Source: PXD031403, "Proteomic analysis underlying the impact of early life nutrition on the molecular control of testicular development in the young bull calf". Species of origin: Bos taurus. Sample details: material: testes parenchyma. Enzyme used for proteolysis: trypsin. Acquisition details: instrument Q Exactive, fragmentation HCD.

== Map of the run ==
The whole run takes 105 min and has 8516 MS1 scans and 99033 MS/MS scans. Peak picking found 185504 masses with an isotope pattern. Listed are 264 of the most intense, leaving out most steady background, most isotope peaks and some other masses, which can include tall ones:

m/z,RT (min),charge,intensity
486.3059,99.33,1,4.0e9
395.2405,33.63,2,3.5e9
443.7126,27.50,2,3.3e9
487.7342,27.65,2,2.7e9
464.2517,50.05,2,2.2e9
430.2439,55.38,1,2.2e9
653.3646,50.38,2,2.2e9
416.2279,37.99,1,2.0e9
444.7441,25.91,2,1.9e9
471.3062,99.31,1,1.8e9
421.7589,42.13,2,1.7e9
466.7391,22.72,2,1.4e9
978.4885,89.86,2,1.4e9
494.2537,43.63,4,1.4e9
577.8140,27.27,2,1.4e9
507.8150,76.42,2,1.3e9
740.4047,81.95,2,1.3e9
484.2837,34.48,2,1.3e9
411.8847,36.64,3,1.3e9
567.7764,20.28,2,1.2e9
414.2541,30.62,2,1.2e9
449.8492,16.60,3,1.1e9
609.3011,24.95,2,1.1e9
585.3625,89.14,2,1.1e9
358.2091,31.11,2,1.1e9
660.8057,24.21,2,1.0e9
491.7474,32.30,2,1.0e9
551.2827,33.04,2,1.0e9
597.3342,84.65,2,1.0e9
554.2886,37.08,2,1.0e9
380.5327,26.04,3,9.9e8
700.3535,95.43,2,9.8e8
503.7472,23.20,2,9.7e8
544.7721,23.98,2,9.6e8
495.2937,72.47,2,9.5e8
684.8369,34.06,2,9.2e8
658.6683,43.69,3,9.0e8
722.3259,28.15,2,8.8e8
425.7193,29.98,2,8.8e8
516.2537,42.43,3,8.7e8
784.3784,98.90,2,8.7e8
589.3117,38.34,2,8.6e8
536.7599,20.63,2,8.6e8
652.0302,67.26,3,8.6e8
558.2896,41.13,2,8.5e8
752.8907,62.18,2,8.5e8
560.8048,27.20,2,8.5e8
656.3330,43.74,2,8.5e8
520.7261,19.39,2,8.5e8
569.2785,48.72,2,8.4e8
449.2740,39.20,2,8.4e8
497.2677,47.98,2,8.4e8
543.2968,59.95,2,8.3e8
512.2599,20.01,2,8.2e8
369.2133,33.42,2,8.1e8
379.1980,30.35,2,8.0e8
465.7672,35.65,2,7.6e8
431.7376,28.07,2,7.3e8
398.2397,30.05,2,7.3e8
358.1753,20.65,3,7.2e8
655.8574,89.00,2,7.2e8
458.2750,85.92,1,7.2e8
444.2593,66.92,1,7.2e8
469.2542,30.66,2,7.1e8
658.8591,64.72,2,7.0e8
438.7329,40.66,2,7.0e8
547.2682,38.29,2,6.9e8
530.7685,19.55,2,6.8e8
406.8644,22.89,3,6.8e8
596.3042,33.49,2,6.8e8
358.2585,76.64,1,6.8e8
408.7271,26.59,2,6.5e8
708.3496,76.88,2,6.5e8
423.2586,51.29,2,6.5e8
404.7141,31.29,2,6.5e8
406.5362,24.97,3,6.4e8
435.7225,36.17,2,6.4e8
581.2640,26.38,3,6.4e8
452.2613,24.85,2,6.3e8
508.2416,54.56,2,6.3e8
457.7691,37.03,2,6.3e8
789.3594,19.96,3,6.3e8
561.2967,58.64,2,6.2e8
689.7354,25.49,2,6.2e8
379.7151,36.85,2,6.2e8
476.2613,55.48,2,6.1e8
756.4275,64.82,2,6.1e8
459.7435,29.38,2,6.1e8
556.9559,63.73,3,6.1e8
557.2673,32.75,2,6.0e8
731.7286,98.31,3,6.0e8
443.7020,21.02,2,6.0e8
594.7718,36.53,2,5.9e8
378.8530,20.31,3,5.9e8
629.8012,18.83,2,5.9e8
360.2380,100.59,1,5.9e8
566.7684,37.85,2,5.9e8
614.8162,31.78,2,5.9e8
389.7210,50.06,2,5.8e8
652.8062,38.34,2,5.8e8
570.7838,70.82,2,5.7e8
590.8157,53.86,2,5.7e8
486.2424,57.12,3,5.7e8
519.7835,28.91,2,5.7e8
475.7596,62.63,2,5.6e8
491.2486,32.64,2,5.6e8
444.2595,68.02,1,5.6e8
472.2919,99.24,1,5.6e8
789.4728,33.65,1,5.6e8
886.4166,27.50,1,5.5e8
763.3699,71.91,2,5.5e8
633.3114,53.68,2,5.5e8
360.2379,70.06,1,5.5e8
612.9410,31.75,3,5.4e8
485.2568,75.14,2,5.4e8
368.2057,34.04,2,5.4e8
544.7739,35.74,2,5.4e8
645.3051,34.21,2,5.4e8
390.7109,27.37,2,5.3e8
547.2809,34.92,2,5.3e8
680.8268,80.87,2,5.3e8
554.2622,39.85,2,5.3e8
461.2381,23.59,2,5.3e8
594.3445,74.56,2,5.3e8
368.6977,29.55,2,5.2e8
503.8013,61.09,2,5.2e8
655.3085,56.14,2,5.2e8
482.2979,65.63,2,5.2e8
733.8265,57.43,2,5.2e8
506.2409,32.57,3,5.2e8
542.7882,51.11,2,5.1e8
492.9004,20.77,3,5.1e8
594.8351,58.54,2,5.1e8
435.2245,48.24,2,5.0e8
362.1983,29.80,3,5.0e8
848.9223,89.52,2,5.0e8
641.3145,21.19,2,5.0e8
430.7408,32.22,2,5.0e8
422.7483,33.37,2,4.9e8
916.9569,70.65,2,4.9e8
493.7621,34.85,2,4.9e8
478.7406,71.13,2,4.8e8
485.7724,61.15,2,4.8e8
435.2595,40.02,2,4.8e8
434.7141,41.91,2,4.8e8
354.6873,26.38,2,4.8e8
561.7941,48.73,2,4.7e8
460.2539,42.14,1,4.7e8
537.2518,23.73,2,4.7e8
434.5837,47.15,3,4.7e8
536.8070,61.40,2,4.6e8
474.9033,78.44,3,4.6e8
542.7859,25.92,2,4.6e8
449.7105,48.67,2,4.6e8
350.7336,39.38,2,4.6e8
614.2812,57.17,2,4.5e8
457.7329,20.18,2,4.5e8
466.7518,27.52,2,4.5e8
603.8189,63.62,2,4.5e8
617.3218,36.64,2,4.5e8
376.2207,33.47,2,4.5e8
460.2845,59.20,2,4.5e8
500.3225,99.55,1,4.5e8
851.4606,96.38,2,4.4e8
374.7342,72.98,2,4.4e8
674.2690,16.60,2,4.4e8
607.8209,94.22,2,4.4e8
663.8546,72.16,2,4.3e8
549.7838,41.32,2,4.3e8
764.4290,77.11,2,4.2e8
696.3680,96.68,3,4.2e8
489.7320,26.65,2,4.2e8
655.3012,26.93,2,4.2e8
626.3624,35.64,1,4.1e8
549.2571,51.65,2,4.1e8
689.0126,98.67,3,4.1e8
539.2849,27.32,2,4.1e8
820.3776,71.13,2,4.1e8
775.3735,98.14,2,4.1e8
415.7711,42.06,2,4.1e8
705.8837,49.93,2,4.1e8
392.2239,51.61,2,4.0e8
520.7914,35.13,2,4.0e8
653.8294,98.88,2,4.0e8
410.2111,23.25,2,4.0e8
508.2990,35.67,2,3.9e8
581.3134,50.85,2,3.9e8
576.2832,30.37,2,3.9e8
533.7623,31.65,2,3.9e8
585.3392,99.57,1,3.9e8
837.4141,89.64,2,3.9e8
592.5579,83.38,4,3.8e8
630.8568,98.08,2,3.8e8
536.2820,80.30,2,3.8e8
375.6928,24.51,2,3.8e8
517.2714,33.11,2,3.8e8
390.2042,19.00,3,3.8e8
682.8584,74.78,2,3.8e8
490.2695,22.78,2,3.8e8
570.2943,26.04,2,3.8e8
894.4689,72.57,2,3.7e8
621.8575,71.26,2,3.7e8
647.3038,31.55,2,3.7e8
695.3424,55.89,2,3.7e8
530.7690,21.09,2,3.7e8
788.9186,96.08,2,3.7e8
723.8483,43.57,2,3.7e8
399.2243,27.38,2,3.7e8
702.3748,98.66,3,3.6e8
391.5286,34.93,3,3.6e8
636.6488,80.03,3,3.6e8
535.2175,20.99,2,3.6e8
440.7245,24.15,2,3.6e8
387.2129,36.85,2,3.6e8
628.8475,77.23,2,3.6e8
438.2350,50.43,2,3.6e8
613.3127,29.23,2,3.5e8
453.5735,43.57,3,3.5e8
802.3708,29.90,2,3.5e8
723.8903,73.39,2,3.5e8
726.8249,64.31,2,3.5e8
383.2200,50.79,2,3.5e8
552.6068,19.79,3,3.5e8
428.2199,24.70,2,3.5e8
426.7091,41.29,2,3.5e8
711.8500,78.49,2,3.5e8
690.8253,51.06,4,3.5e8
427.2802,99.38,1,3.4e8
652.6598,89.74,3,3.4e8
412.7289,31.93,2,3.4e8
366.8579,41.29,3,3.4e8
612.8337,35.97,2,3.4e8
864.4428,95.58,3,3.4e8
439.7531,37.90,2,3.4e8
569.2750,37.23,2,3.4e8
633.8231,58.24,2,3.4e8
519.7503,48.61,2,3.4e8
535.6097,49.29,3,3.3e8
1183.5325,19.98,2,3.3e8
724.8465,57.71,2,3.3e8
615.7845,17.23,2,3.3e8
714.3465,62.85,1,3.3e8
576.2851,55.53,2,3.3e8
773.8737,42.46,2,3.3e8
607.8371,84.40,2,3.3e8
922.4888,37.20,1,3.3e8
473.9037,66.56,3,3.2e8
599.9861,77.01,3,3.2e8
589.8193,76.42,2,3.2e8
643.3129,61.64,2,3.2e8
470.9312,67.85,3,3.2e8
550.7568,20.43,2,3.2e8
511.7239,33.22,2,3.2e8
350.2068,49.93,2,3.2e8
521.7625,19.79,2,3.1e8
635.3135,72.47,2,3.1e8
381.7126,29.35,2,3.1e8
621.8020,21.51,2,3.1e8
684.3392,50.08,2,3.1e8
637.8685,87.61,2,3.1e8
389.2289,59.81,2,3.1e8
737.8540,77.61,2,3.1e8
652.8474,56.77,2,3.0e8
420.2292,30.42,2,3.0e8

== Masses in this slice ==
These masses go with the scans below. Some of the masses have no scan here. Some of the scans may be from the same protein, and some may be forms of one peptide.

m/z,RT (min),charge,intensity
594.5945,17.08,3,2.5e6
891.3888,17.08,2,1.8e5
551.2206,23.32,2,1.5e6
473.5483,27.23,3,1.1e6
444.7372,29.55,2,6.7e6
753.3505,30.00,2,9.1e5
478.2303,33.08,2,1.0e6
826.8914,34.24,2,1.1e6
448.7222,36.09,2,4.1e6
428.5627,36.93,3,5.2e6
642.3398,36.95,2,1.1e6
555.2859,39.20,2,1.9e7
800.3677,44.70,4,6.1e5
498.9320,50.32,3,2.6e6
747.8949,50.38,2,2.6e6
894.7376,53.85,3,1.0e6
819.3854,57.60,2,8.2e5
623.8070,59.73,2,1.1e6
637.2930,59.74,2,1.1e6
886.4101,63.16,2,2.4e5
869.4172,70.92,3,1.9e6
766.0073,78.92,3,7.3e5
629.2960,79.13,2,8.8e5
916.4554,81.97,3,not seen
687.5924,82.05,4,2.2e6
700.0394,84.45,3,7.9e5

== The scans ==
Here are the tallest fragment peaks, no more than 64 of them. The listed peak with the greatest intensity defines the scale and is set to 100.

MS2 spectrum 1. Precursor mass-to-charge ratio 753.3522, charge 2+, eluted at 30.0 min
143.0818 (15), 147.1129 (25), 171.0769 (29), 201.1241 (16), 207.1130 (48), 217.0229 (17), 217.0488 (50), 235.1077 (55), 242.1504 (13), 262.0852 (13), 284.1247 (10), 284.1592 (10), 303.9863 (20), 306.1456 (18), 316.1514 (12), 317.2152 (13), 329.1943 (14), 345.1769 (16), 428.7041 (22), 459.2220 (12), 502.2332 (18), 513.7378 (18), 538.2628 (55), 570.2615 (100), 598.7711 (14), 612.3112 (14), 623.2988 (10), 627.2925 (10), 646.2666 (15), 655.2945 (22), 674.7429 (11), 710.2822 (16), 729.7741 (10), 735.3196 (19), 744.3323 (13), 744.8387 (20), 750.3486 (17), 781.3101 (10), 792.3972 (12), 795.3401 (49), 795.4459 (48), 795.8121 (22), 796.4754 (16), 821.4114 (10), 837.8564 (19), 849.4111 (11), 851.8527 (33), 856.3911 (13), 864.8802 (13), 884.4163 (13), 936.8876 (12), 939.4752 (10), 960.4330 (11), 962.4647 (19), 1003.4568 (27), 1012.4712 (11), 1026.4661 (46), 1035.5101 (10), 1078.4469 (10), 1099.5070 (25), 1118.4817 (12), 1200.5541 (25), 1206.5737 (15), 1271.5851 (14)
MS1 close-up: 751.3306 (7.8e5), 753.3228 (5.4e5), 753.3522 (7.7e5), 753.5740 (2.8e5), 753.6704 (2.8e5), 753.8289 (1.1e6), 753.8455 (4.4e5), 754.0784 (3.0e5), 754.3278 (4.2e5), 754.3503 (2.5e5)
Candidate sequences:
- AYATSQQM[Oxidation]YEAVK: 0.99
Protein: MICOS complex subunit MIC27 (APOL, Q3SZ27)
Peak annotations:
y1+	147.1129
y3+	317.2152
y7+	884.4163
y8+	1012.4712
y9+	1099.5070
y10+	1200.5541
y11+	1271.5851
b2+	235.1077
b3+	306.1456
b7+	750.3486
y9-CH4SO+	1035.5101
y11-H2O++	627.2925
a2+	207.1130
prec-H2O++	744.3323
prec-NH3++	744.8387

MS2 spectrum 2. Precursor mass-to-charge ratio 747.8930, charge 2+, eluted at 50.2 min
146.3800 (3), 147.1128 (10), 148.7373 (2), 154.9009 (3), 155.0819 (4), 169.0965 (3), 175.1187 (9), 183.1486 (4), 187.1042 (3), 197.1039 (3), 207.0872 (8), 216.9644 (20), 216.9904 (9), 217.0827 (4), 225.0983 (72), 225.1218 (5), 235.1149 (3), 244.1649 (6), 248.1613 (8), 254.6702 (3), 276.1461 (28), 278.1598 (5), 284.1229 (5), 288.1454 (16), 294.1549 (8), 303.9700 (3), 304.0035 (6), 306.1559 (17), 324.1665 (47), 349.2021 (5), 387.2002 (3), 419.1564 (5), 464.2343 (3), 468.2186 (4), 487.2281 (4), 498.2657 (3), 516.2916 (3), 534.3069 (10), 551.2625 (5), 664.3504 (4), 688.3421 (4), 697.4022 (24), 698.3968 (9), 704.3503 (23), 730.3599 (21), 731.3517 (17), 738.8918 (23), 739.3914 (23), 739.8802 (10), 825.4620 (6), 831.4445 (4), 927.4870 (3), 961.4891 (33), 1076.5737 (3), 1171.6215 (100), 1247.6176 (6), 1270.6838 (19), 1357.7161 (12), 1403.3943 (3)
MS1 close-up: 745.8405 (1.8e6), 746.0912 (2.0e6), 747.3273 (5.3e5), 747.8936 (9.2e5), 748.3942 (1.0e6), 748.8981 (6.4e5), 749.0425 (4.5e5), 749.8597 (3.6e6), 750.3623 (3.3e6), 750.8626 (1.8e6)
Candidate sequences:
- HSVPLPAELSSETK: 0.99
Protein: MICOS complex subunit MIC27 (APOL, Q3SZ27)
Peak annotations:
y1+	147.1128
y2+	248.1613
y4+	464.2343
y5+	551.2625
y6+	664.3504
y9+	961.4891
y11+	1171.6215
y12+	1270.6838
y13+	1357.7161
b2+	225.0983
b3+	324.1665
b5+	534.3069
b8+	831.4445
b12+	1247.6176
b2-H2O+	207.0872
b3-H2O+	306.1559
b5-H2O+	516.2916
a2+	197.1039
prec-H2O++	738.8918
prec-NH3++	739.3914
internal-PA	169.0965
internal-SE	217.0827

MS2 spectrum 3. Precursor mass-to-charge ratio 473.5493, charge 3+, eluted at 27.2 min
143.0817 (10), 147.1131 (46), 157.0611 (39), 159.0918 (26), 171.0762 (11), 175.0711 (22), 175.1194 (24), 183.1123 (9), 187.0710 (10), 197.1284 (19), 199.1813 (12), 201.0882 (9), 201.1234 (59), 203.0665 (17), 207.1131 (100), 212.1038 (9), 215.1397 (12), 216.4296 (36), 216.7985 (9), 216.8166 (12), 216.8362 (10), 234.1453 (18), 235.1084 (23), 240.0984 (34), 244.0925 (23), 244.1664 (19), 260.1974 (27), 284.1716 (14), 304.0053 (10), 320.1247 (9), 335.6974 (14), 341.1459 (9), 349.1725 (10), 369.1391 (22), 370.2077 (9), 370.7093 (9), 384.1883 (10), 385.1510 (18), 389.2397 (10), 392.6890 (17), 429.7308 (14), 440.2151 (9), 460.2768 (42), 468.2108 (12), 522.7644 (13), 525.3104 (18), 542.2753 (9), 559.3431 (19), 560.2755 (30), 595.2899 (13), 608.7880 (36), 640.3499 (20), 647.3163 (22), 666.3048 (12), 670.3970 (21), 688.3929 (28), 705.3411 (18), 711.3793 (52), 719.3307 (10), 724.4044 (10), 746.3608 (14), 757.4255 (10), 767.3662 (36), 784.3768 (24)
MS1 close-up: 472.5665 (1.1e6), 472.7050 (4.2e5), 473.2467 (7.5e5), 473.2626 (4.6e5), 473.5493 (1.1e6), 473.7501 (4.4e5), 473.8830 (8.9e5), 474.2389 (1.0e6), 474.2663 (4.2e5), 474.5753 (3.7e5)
Candidate sequences:
- SDGDFLHNTNGNK: 0.99
Protein: Ceramide transfer protein (CERT1, Q9GKI7)
Peak annotations:
y1+	147.1131
y6+	647.3163
y7+	784.3768
y7++	392.6890
y9++	522.7644
y11++	608.7880
y12++	666.3048
b2+	203.0665
a2+	175.0711

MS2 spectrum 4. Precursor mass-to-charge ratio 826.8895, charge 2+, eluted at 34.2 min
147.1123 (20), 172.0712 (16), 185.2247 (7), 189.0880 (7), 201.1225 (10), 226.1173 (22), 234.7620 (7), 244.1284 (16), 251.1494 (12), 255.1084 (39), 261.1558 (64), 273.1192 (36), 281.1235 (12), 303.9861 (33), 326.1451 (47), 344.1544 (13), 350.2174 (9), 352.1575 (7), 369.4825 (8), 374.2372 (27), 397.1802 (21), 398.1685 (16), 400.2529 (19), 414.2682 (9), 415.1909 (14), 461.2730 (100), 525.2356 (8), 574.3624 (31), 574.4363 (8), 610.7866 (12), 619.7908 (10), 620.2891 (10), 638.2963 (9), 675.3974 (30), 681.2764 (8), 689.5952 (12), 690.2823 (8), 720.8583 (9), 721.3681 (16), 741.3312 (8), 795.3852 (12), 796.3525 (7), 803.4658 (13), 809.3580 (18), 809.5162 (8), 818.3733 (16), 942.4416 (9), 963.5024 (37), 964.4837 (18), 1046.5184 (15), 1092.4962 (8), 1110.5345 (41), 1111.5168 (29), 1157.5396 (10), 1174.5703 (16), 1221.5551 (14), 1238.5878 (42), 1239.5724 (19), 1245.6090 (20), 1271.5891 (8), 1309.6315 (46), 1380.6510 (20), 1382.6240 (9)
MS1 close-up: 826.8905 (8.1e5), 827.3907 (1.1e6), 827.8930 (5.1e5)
Candidate sequences:
- GNTAAQM[Oxidation]C[Carbamidomethyl]QTLSLNK: 0.99
Protein: Serpin B6 (SERPINB6, O02739)
Peak annotations:
y1+	147.1123
y2+	261.1558
y3+	374.2372
y4+	461.2730
y5+	574.3624
y6+	675.3974
y7+	803.4658
y8+	963.5024
y9+	1110.5345
y10+	1238.5878
y10++	619.7908
y11+	1309.6315
y12+	1380.6510
b2+	172.0712
b3+	273.1192
b4+	344.1544
b5+	415.1909
b7+	690.2823
y2-NH3+	244.1284
y9-H2O+	1092.4962
y10-NH3+	1221.5551
y10-H2O++	610.7866
b3-H2O+	255.1084
b4-H2O+	326.1451
b5-H2O+	397.1802
b5-NH3+	398.1685
b6-H2O+	525.2356
prec-NH3++	818.3733
internal-LS	201.1225
y10++ iso1	620.2891

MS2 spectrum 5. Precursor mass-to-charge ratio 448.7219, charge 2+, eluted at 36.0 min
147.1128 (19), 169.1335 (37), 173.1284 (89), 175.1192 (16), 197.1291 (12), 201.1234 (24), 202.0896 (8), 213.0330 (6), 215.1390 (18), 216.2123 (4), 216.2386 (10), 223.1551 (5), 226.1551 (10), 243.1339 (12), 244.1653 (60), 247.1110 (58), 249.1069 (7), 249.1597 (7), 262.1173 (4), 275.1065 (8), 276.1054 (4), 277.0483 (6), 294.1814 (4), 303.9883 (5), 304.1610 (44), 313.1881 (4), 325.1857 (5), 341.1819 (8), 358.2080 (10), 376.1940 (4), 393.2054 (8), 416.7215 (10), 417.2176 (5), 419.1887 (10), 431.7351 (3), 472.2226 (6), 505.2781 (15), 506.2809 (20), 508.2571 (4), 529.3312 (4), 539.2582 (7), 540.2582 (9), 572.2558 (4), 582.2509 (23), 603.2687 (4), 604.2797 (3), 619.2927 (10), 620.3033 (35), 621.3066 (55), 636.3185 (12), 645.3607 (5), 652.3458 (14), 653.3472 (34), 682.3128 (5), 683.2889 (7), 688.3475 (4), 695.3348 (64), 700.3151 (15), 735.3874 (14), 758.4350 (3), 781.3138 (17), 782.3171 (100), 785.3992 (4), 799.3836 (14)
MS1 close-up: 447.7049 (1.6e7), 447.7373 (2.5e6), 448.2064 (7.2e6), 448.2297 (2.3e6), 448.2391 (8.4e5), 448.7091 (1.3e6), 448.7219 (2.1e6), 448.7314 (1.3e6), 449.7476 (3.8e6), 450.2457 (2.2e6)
Candidate sequences:
- PVQM[Oxidation]MFK: 0.85
- PVQMM[Oxidation]FK: 0.05
Same sequence; the site is what is uncertain.
Protein: Serpin B6 (SERPINB6, O02739)
Peak annotations (top candidate):
y1+	147.1128
y2+	294.1814
y4+	572.2558
y5+	700.3151
y6+	799.3836
b2+	197.1291
b3+	325.1857
b4+	472.2226
b5+	603.2687
y4-CH4SO+	508.2571
y5-CH4SO+	636.3185
y5-NH3+	683.2889
y6-CH4SO+	735.3874
a2+	169.1335
prec-CH4SO++	416.7215

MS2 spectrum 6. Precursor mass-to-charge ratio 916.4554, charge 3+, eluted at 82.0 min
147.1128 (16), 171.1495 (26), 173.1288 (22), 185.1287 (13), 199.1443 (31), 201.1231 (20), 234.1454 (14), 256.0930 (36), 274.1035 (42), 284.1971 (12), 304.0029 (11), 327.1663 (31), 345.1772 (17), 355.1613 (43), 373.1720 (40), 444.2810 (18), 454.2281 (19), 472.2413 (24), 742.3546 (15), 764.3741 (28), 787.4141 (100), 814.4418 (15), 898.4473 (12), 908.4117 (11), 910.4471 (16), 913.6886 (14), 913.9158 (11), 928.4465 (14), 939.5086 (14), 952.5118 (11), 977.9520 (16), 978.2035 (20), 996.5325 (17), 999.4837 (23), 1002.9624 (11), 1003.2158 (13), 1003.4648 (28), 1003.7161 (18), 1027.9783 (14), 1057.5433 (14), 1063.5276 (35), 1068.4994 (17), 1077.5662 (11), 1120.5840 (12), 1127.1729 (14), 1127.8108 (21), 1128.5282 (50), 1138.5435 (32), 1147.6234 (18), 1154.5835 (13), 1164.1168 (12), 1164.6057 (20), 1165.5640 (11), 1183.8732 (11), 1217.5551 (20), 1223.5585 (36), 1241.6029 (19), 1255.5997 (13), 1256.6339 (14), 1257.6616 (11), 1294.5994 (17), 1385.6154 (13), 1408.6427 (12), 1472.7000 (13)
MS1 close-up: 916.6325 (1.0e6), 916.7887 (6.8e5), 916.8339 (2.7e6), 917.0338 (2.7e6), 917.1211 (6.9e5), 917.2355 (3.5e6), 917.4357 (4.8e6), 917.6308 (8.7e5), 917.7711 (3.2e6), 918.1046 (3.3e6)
Candidate sequences:
- FDSASSSYYLAAHSLPHVINPVESR: 0.60
Protein: GPI-anchor transamidase component PIGS (PIGS, Q3SZL5), if the peptide is right
Peak annotations:
y7+	814.4418
y10+	1147.6234
y20++	1120.5840
prec-H2O+++	910.4471

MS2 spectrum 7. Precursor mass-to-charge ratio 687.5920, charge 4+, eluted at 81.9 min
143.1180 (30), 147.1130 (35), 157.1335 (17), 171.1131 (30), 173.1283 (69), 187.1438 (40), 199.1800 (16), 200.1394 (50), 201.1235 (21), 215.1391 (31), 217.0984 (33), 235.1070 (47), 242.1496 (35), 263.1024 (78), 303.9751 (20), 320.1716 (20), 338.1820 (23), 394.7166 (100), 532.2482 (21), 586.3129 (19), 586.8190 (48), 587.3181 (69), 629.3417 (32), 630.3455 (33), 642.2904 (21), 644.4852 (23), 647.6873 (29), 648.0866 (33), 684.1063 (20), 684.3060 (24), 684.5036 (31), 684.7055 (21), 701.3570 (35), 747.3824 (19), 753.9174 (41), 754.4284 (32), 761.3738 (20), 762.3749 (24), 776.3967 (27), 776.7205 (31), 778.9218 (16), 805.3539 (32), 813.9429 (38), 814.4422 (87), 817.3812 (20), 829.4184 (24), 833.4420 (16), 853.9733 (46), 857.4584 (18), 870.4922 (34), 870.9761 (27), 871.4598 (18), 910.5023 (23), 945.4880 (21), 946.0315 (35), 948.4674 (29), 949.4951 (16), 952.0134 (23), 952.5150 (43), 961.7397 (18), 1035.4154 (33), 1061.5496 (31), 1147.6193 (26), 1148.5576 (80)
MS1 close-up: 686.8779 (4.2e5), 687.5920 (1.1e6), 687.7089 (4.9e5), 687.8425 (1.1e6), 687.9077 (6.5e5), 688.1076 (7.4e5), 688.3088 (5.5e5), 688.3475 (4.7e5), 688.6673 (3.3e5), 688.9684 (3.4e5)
Candidate sequences:
- FDSASSSYYLAAHSLPHVINPVESR: 0.90
Protein: GPI-anchor transamidase component PIGS (PIGS, Q3SZL5)
Peak annotations:
y5+	587.3181
y6+	701.3570
y7+	814.4422
y10+	1147.6193
y15++	813.9429
y16++	870.4922
y17++	952.0134
y20+++	747.3824
y21+++	776.3967
b2+	263.1024
b23+++	829.4184
a2+	235.1070
internal-HSL-H2O	320.1716
internal-HSL	338.1820
y17++ iso1	952.5150

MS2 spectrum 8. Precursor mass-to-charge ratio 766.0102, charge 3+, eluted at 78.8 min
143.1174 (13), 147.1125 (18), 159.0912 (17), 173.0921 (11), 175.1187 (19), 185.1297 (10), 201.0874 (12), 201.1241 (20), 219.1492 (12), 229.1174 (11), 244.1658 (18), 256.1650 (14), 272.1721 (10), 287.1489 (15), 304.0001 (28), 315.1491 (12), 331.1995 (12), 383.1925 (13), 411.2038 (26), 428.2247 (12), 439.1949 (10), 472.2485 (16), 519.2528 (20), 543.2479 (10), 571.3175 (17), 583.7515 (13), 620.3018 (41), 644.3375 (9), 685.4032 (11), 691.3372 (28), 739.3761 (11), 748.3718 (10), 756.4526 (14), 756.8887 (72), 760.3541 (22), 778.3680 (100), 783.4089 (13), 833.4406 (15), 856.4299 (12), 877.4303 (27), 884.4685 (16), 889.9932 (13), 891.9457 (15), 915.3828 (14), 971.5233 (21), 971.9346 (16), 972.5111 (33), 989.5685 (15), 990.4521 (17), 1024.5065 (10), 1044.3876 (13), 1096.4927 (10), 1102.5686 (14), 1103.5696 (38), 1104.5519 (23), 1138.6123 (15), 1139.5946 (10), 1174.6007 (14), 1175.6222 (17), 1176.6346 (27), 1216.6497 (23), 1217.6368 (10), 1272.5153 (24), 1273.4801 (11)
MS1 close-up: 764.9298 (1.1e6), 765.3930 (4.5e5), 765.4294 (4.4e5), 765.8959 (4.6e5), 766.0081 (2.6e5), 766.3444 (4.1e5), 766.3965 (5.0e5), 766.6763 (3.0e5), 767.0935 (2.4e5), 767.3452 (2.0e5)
Candidate sequences:
- FYQAEM[Oxidation]EELDFVSATEQSR: 0.99
Protein: Serpin B6 (SERPINB6, O02739)
Peak annotations:
y1+	175.1187
y4+	519.2528
y5+	620.3018
y6+	691.3372
y7+	778.3680
y8+	877.4303
y9+	1024.5065
b3+	439.1949
b8+	1044.3876
b10+	1272.5153
y7-H2O+	760.3541
a3+	411.2038

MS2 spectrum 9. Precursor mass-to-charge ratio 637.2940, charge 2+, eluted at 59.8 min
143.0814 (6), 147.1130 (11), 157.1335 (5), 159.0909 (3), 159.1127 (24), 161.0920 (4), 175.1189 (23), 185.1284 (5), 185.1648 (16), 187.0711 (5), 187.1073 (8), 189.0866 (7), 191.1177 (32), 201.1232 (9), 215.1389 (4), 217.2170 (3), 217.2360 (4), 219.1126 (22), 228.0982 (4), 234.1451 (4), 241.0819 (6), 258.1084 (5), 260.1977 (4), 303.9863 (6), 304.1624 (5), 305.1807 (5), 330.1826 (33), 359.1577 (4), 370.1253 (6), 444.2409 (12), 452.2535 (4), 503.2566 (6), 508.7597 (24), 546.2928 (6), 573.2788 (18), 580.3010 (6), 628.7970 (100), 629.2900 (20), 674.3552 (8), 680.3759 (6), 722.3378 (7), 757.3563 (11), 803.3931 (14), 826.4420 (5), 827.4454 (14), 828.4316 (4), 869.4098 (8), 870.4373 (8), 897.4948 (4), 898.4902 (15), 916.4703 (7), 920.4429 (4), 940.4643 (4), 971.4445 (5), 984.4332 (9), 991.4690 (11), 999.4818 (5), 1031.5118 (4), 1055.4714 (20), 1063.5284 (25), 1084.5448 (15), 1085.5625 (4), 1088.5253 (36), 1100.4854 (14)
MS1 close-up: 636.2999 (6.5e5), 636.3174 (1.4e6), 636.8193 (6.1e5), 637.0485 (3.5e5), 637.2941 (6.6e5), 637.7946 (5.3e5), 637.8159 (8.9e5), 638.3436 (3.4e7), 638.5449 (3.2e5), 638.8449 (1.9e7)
Candidate sequences:
- AFADFM[Oxidation]EGEIK: 0.99
Protein: phosphoinositide 5-phosphatase (OCRL, A0AAA9U0Y4)
Peak annotations:
y1+	147.1130
y2+	260.1977
y6+	722.3378
y7+	869.4098
y8+	984.4332
y9+	1055.4714
b2+	219.1126
y9-CH4SO+	991.4690
a2+	191.1177
Likely interfering peptide: SVGDIEQELER (2+, m/z 637.82): y1+ 175.1189, b2+ 187.1073, y2+ 304.1624, b4+ 359.1577, y6+ 803.3931, y7+ 916.4703, y9+ 1088.5253

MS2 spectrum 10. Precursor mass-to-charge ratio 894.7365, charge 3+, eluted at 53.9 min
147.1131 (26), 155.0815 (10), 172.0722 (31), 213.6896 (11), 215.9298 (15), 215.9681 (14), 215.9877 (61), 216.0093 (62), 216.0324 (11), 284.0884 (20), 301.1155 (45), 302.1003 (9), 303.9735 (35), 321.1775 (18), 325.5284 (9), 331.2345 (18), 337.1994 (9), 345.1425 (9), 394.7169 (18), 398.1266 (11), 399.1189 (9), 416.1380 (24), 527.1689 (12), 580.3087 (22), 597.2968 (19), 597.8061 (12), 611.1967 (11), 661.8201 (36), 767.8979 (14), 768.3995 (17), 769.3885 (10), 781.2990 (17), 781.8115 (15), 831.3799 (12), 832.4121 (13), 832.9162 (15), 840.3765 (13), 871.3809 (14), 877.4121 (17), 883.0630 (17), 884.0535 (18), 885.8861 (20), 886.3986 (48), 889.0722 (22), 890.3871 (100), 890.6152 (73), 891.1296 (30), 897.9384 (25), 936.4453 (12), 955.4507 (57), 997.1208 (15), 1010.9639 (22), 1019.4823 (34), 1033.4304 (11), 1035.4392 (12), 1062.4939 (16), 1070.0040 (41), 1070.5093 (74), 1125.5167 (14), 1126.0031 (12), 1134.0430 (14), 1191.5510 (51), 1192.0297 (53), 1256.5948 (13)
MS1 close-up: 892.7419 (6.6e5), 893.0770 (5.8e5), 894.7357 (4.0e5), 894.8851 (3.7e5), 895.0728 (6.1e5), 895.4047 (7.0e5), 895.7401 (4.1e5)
Candidate sequences:
- NGEDQTQDMELVETRPSGDGTFQK: 0.99
Protein: MHC class I antigen (Man8, O78186)
Peak annotations:
y1+	147.1131
y5+	580.3087
y9+	936.4453
y11++	597.2968
y12++	661.8201
y14++	767.8979
y15++	832.4121
y16++	897.9384
y17++	955.4507
y18++	1019.4823
y19++	1070.0040
y20++	1134.0430
y21++	1191.5510
b2+	172.0722
b3+	301.1155
b4+	416.1380
y18-NH3++	1010.9639
y20-NH3++	1125.5167
b3-NH3+	284.0884
b4-H2O+	398.1266
b4-NH3+	399.1189
b5-NH3+	527.1689
prec-NH3+++	889.0722
internal-GED	302.1003
internal-DQT	345.1425
y14++ iso1	768.3995
y15++ iso1	832.9162
y19++ iso1	1070.5093

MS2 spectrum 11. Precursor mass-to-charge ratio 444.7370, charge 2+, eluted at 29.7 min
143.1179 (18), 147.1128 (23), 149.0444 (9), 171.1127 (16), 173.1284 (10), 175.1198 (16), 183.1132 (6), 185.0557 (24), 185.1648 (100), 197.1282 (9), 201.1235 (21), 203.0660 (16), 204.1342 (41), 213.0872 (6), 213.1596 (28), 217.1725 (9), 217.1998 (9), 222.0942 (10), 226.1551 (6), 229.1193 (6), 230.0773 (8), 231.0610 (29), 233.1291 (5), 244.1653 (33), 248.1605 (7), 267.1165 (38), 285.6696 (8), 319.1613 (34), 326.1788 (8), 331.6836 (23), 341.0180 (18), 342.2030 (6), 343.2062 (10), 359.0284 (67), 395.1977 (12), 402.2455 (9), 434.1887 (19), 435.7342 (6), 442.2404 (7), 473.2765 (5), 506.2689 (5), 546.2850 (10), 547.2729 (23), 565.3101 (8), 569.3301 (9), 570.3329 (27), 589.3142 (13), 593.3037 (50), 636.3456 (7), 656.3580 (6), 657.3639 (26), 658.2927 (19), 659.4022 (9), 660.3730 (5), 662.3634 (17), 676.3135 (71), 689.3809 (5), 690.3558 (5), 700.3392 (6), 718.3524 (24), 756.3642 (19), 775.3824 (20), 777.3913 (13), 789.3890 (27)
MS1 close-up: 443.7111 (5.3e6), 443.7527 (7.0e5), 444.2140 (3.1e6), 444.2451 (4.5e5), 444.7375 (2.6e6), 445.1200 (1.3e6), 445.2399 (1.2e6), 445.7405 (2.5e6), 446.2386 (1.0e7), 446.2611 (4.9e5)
Candidate sequences: no confident match

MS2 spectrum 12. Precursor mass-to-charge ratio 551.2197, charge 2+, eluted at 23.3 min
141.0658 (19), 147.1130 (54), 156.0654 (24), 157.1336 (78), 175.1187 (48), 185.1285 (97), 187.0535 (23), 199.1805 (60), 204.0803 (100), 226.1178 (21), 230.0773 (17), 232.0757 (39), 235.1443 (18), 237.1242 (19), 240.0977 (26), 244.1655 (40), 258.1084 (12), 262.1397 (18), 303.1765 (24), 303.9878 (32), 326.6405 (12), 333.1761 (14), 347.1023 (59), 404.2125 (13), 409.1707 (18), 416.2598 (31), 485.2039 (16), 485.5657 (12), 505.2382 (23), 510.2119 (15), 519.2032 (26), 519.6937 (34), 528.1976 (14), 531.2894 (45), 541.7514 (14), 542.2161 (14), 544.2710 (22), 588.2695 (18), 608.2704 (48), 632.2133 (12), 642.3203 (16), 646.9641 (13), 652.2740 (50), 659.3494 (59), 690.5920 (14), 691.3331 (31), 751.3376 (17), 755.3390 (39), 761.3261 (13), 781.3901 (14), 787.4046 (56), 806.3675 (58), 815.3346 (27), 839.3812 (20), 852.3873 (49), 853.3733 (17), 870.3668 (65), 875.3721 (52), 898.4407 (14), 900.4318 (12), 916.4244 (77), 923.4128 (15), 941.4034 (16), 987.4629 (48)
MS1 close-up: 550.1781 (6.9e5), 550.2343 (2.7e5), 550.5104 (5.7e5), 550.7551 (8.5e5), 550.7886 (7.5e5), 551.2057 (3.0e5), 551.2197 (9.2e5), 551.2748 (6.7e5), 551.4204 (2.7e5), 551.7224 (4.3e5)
Candidate sequences:
- C[Carbamidomethyl]ADFGM[Oxidation]AADK: 0.99
Protein: Propionyl-CoA carboxylase beta chain, mitochondrial (PCCB, Q2TBR0)
Peak annotations:
y1+	147.1130
y2+	262.1397
y3+	333.1761
y4+	404.2125
y6+	608.2704
y7+	755.3390
y8+	870.3668
y9+	941.4034
b2+	232.0757
b3+	347.1023
y6-CH4SO+	544.2710
y8-CH4SO+	806.3675
a2+	204.0803
prec-H2O++	542.2161
internal-AAD	258.1084

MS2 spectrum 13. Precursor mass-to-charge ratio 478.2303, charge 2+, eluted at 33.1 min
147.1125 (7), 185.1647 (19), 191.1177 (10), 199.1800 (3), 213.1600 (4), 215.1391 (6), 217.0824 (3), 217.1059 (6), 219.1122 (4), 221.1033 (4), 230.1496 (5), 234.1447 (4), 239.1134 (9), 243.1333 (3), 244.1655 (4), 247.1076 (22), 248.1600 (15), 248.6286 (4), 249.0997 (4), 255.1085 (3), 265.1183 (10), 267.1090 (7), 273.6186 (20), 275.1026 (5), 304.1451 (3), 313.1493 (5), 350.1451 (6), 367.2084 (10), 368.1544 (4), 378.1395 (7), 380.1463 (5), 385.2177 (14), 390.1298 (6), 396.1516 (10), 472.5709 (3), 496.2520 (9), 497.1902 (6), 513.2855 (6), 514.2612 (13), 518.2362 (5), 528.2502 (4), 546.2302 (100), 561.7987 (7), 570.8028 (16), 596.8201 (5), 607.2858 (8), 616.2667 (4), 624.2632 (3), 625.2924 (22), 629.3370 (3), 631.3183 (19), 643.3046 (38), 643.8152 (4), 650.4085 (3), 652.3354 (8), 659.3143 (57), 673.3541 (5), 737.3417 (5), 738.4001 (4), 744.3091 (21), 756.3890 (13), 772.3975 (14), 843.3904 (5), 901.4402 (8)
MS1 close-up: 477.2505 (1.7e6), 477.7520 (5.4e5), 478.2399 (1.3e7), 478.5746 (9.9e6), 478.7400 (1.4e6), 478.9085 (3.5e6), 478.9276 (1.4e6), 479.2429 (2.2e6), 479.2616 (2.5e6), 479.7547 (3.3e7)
Candidate sequences:
- AFLNTDM[Oxidation]K: 0.90
Protein: MAP7 domain containing 3 (A0AAA9RTL1)
Peak annotations:
y1+	147.1125
y5+	624.2632
y6+	737.3417
b2+	219.1122
y2-CH4SO+	230.1496
y6-CH4SO+	673.3541
a2+	191.1177
Likely interfering peptide: EYDRLLEEHTK (3+, m/z 478.24): y2+ 248.1600, y3+ 385.2177, y4+ 514.2612, y5+ 643.3046, y6+ 756.3890

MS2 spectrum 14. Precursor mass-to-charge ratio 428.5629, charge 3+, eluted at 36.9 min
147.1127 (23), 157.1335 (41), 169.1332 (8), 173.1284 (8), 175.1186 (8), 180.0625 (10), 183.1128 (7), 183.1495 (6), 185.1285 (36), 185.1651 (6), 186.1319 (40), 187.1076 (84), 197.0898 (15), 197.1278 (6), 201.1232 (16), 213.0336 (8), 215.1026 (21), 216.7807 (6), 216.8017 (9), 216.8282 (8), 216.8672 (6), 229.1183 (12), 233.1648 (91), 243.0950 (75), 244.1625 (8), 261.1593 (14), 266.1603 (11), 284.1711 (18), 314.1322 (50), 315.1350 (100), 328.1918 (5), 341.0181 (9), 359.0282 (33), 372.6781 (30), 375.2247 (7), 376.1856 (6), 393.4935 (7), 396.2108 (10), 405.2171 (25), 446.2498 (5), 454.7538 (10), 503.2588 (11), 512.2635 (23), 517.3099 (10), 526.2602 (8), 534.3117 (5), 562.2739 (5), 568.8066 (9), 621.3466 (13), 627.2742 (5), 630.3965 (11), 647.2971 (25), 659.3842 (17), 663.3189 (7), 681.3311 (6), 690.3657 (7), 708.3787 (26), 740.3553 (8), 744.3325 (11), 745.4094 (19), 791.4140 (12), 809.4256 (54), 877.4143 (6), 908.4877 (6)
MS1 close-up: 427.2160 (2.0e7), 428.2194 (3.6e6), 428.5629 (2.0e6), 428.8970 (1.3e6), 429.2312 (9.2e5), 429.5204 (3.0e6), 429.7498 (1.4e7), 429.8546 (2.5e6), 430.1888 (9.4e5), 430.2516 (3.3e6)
Candidate sequences:
- FLDVTSSHIHK: 0.99
Protein: MAP7 domain containing 3 (A0AAA9RTL1)
Peak annotations:
y1+	147.1127
y2+	284.1711
y4+	534.3117
y5+	621.3466
y6+	708.3787
y7+	809.4256
y7++	405.2171
y8+	908.4877
y8++	454.7538
y9++	512.2635
y10++	568.8066
b2+	261.1593
b3+	376.1856
y2-H2O+	266.1603
y6-H2O+	690.3657
y7-H2O+	791.4140
y7-H2O++	396.2108
y9-H2O++	503.2588
a2+	233.1648

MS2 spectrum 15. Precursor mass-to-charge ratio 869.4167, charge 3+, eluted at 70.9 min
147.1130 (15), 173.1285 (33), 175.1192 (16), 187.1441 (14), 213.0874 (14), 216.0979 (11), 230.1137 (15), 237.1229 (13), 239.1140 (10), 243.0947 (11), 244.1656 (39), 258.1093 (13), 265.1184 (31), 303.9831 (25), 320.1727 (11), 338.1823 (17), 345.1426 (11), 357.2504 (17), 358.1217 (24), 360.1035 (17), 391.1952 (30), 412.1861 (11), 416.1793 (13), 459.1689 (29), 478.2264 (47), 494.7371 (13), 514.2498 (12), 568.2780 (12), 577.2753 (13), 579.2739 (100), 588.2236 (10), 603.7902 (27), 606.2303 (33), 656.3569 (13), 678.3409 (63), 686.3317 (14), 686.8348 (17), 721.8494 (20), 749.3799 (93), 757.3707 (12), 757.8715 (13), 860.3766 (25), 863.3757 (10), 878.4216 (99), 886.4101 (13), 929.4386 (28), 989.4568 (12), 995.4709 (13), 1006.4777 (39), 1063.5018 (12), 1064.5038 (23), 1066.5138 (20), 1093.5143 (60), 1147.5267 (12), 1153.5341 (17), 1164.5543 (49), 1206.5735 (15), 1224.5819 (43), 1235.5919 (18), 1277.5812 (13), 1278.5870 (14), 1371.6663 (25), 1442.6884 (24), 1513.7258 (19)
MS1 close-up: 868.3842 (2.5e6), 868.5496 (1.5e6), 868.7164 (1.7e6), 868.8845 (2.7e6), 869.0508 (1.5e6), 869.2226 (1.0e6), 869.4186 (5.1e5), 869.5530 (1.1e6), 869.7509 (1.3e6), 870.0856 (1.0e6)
Candidate sequences:
- AAEELSSGHLASAFAASQEAVTSSER: 0.99
Protein: GPI-anchor transamidase component PIGS (PIGS, Q3SZL5)
Peak annotations:
y1+	175.1192
y3+	391.1952
y4+	478.2264
y5+	579.2739
y6+	678.3409
y7+	749.3799
y8+	878.4216
y9+	1006.4777
y10+	1093.5143
y11+	1164.5543
y12+	1235.5919
b5+	514.2498
b10+	995.4709
b11+	1066.5138
b12+	1153.5341
b12++	577.2753
b13+	1224.5819
b14+	1371.6663
b14++	686.3317
b15+	1442.6884
b15++	721.8494
b16+	1513.7258
b16++	757.3707
b19++	929.4386
y9-NH3+	989.4568
y9-H2O++	494.7371
y11-NH3+	1147.5267
b12-H2O++	568.2780
b13-H2O+	1206.5735
b13-H2O++	603.7902
internal-SQ	216.0979
internal-ASA	230.1137
internal-QE	258.1093
internal-SQE	345.1426
internal-ASQE	416.1793
b14++ iso1	686.8348
b16++ iso1	757.8715

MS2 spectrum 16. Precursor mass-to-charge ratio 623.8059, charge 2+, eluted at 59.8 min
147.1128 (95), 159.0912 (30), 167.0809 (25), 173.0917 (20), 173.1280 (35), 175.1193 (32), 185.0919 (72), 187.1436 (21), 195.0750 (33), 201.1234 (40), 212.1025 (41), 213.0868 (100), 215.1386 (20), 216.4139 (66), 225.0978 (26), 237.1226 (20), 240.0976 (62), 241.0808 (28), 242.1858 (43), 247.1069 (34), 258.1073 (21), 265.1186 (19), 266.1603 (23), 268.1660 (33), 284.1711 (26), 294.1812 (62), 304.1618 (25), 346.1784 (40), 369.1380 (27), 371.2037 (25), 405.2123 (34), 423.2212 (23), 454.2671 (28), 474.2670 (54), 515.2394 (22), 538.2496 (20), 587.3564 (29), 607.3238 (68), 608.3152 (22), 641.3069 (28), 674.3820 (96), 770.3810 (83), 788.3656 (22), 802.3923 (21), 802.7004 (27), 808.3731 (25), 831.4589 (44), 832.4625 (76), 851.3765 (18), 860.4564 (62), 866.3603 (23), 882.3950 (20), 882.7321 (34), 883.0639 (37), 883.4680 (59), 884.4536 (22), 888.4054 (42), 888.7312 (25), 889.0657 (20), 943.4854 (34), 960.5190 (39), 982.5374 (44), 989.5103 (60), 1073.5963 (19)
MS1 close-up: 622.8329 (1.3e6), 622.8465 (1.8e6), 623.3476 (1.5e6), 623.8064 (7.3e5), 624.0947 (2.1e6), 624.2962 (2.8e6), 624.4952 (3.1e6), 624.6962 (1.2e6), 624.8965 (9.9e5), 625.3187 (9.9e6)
Candidate sequences:
- EQEWSLAVER: 0.99
Protein: phosphoinositide 5-phosphatase (OCRL, A0AAA9U0Y4)
Peak annotations:
y1+	175.1193
y2+	304.1618
y4+	474.2670
y5+	587.3564
y5++	294.1812
y6+	674.3820
y7+	860.4564
y8+	989.5103
b2+	258.1073
b2-H2O+	240.0976
b2-NH3+	241.0808
b3-H2O+	369.1380
immonium W	159.0912

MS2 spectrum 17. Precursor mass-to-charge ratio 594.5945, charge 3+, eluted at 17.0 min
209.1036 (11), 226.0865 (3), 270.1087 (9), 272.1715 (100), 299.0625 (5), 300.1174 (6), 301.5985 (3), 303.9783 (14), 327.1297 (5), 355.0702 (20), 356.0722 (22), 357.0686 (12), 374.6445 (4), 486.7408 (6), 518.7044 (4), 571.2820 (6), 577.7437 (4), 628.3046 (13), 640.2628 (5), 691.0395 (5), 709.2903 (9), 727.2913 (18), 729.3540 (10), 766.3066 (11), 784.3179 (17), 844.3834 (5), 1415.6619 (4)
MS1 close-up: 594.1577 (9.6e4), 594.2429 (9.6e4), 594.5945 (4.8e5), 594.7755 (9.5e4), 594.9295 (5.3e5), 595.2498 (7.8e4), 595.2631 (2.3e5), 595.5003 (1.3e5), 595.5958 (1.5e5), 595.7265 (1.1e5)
Candidate sequences:
- HAEASSGSGPGDTGPSDPR: 0.99
Protein: Zinc finger CCCH domain-containing protein 4 (ZC3H4, A0AAA9SY77)
Peak annotations:
y2+	272.1715
y5+	571.2820
y6+	628.3046
y7+	729.3540
y8+	844.3834
b2+	209.1036
b7+	640.2628
b8+	727.2913
b9+	784.3179
b13++	577.7437
b8-H2O+	709.2903
b9-H2O+	766.3066
internal-PGD	270.1087
internal-PSD	300.1174
internal-GPGD	327.1297

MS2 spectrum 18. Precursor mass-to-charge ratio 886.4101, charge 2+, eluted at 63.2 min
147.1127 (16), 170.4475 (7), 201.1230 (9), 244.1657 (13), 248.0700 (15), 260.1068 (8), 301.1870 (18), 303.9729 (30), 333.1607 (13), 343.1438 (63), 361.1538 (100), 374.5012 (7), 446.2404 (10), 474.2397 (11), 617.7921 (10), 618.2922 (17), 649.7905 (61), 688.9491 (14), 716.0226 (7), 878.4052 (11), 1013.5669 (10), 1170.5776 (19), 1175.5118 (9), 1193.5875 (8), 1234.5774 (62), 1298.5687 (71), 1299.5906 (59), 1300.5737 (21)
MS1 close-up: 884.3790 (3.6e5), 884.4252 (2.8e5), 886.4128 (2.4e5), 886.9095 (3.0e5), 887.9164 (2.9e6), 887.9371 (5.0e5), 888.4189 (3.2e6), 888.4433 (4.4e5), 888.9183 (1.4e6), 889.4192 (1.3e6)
Candidate sequences:
- C[Carbamidomethyl]SLLPQDM[Oxidation]M[Oxidation]SYIGPK: 0.90
Protein: GPI-anchor transamidase component PIGS (PIGS, Q3SZL5)
Peak annotations:
y1+	147.1127
y2+	244.1657
y3+	301.1870
y11+	1298.5687
y11++	649.7905
b2+	248.0700
b3+	361.1538
b4+	474.2397
y11-CH4SO+	1234.5774
y11-CH4SO++	617.7921
b3-H2O+	343.1438
a3+	333.1607
a4+	446.2404
internal-SL	201.1230

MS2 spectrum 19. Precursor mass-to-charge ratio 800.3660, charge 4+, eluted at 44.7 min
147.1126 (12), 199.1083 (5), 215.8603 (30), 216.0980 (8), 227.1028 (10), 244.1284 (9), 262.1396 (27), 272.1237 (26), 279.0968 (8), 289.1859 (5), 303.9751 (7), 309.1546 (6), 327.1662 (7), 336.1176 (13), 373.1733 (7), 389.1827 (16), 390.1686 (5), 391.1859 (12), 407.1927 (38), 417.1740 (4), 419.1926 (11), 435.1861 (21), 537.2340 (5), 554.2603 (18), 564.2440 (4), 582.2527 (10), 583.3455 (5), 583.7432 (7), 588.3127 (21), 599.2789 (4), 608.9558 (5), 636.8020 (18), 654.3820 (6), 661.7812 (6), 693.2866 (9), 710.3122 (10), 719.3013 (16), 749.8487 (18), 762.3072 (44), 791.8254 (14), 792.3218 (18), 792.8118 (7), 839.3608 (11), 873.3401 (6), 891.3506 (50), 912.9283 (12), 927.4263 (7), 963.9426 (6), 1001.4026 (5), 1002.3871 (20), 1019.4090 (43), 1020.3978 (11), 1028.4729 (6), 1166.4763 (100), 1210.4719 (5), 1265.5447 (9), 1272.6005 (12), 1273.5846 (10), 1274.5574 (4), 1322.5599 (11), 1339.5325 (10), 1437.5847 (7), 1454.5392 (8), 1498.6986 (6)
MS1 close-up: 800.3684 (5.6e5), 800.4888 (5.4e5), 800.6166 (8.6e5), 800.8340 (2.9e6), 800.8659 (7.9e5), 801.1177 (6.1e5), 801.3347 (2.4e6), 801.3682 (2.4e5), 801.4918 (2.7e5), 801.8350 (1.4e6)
Candidate sequences:
- TNSDSALHQSTMTPTQPEPFTGGSQDAHQK: 0.90
Protein: CRTC1 protein (CRTC1, A1A4H5)
Peak annotations:
y1+	147.1126
y7++	407.1927
y9+	927.4263
y10+	1028.4729
y12+	1272.6005
y12++	636.8020
y14+	1498.6986
y14++	749.8487
y17++	912.9283
y17+++	608.9558
b2+	216.0980

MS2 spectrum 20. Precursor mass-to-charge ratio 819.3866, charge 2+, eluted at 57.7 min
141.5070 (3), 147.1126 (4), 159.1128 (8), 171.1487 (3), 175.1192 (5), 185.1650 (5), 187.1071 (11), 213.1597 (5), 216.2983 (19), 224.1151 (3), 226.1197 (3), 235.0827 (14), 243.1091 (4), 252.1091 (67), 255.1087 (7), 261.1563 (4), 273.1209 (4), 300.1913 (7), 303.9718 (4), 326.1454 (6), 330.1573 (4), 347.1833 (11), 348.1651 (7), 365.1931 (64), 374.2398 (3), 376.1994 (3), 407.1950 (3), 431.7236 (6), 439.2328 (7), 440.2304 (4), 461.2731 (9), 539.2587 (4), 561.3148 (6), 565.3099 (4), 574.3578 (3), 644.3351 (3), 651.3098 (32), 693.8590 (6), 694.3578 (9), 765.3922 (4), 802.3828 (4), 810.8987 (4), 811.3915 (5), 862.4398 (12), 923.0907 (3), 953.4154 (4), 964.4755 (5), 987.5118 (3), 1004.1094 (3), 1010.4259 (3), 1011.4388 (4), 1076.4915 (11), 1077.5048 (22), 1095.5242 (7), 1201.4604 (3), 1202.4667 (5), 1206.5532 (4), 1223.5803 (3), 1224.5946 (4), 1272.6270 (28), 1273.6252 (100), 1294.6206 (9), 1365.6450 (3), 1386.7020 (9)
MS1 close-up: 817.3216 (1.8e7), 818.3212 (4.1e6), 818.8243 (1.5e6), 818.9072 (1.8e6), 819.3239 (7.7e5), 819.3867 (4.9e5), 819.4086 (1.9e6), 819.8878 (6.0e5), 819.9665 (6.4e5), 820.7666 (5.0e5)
Against scan 4, this peptide measures about 15.01 Da lighter. Shared peaks include that scan's b3+, y1+, y2+, y3+, y4+ and y5+. Shifted by that mass: that scan's y9+ to 1095.5242, y10+ to 1223.5803, y11+ to 1294.6206, y12+ to 1365.6450.
Candidate sequences:
- GNTAAQMC[Carbamidomethyl]Q[Deamidated]TLSLNK: 0.98
Protein: Serpin B6 (SERPINB6, O02739)
Peak annotations:
y1+	147.1126
y2+	261.1563
y3+	374.2398
y4+	461.2731
y5+	574.3578
y8+	964.4755
y9+	1095.5242
y10+	1223.5803
y11+	1294.6206
y12+	1365.6450
b3+	273.1209
y9-H2O+	1077.5048
y9-H2O++	539.2587
y10-NH3+	1206.5532
b3-H2O+	255.1087
b4-H2O+	326.1454

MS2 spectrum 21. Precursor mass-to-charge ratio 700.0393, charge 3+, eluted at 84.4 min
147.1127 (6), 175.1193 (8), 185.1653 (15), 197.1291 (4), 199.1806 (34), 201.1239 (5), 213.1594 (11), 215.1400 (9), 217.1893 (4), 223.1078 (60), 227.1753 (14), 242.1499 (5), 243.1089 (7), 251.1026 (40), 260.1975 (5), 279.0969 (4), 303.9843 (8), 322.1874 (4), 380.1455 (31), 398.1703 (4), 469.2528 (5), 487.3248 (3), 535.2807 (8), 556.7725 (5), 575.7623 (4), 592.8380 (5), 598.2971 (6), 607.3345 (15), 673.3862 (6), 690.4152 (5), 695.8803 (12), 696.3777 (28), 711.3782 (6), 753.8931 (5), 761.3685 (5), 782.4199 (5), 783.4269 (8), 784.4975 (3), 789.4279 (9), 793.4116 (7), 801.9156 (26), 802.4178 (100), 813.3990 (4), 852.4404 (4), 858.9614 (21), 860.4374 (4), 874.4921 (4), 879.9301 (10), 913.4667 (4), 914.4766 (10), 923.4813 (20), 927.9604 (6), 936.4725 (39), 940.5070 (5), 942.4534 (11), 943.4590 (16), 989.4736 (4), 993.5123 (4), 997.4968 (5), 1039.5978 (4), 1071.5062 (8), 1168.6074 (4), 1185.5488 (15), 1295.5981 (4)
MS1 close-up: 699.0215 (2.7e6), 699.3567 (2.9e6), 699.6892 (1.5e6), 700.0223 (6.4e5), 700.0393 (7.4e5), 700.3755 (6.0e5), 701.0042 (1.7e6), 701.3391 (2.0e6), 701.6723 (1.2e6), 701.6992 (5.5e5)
Candidate sequences:
- LILADREEVEQEADNILK: 0.99
Protein: Diphthine methyl ester synthase (DPH5, Q5E982)
Peak annotations:
y1+	147.1127
y2+	260.1975
y4+	487.3248
y6+	673.3862
y7+	802.4178
y15++	879.9301
y16++	936.4725
b2+	227.1753
b8+	940.5070
b10+	1168.6074
y8-NH3+	913.4667
y16-NH3++	927.9604
b8-NH3+	923.4813
a2+	199.1806

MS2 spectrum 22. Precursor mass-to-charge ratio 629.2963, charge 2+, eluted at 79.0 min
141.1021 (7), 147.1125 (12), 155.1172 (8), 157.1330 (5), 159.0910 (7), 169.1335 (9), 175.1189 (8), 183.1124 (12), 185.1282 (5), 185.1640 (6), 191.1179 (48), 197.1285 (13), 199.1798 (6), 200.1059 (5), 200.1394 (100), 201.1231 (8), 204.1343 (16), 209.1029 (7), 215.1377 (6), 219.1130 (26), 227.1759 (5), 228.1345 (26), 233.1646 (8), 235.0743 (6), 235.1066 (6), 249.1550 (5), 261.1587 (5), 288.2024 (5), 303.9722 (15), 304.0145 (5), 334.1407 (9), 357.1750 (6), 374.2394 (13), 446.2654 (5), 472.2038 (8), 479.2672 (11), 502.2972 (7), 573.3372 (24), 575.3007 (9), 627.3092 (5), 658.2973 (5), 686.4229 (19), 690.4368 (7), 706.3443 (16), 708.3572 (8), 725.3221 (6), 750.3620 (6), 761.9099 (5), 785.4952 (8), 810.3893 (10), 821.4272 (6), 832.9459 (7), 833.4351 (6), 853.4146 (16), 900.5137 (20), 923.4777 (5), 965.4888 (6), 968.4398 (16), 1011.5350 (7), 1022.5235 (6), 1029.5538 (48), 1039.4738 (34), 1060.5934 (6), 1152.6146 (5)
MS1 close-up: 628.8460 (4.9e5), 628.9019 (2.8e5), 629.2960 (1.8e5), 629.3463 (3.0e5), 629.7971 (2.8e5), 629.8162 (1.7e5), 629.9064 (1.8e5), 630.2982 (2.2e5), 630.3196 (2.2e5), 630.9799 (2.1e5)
Against scan 9, this peptide measures about 16.00 Da lighter. Shared peaks include scan 9's b2+ and y1+. Moved by the same mass: scan 9's y6+ to 706.3443, y7+ to 853.4146, y8+ to 968.4398, y9+ to 1039.4738.
Candidate sequences:
- AFADFMEGEIK: 0.99
Protein: phosphoinositide 5-phosphatase (OCRL, A0AAA9U0Y4)
Peak annotations:
y1+	147.1125
y4+	446.2654
y5+	575.3007
y6+	706.3443
y7+	853.4146
y8+	968.4398
y9+	1039.4738
b2+	219.1130
a2+	191.1179
internal-FAD	334.1407
Likely interfering peptide: NIEDVIAQGIGK (2+, m/z 628.85): y2+ 204.1343, b2+ 228.1345, b3+ 357.1750, y4+ 374.2394, b4+ 472.2038, y5+ 502.2972, y6+ 573.3372, y7+ 686.4229, y9+ 900.5137, y10+ 1029.5538

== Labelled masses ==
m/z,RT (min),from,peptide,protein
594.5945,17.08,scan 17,HAEASSGSGPGDTGPSDPR,ZC3H4
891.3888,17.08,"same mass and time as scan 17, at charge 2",HAEASSGSGPGDTGPSDPR,ZC3H4
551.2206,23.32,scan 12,C[Carbamidomethyl]ADFGM[Oxidation]AADK,PCCB
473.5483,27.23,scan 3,SDGDFLHNTNGNK,CERT1
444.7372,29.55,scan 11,not assigned,-
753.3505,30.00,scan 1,AYATSQQM[Oxidation]YEAVK,APOL
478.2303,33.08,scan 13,AFLNTDM[Oxidation]K,MAP7 domain containing 3 (A0AAA9RTL1)
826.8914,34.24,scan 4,GNTAAQM[Oxidation]C[Carbamidomethyl]QTLSLNK,SERPINB6
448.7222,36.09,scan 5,PVQM[Oxidation]MFK (site uncertain),SERPINB6
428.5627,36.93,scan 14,FLDVTSSHIHK,MAP7 domain containing 3 (A0AAA9RTL1)
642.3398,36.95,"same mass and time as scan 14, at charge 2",FLDVTSSHIHK,MAP7 domain containing 3 (A0AAA9RTL1)
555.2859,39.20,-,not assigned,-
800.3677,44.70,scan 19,TNSDSALHQSTMTPTQPEPFTGGSQDAHQK,CRTC1
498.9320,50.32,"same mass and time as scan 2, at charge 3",HSVPLPAELSSETK,APOL
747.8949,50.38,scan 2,HSVPLPAELSSETK,APOL
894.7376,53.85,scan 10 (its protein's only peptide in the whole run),NGEDQTQDMELVETRPSGDGTFQK,Man8 (rests on one peptide)
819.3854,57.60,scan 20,GNTAAQMC[Carbamidomethyl]Q[Deamidated]TLSLNK,SERPINB6
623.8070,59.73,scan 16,EQEWSLAVER,OCRL
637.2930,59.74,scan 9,AFADFM[Oxidation]EGEIK,OCRL
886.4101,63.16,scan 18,C[Carbamidomethyl]SLLPQDM[Oxidation]M[Oxidation]SYIGPK,PIGS
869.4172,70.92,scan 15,AAEELSSGHLASAFAASQEAVTSSER,PIGS
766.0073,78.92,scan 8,FYQAEM[Oxidation]EELDFVSATEQSR,SERPINB6
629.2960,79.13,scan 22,AFADFMEGEIK,OCRL
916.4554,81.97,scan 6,FDSASSSYYLAAHSLPHVINPVESR (uncertain),"PIGS, if the peptide is right"
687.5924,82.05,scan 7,FDSASSSYYLAAHSLPHVINPVESR,PIGS
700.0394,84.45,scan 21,LILADREEVEQEADNILK,DPH5

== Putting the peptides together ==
- Scans 1 and 2: 2 peptides of MICOS complex subunit MIC27 (APOL, Q3SZ27). These scans cover residues 168-180 and 217-230 of its 264 residues.
- Scans 4, 5, 8 and 20: 3 peptides of Serpin B6 (SERPINB6, O02739). These scans cover residues 47-61, 114-132 and 197-203 of its 378 residues.
- Scans 7, 15 and 18: 3 peptides of GPI-anchor transamidase component PIGS (PIGS, Q3SZL5). These scans cover residues 151-165, 286-310 and 475-500 of its 555 residues. Scan 6 may belong here too.
- Scans 9, 16 and 22: 2 peptides of phosphoinositide 5-phosphatase (OCRL, A0AAA9U0Y4). These scans cover residues 294-303 and 462-472 of its 893 residues.
- Scans 13 and 14: 2 peptides of MAP7 domain containing 3 (A0AAA9RTL1). These scans cover residues 714-724 and 728-735 of its 848 residues.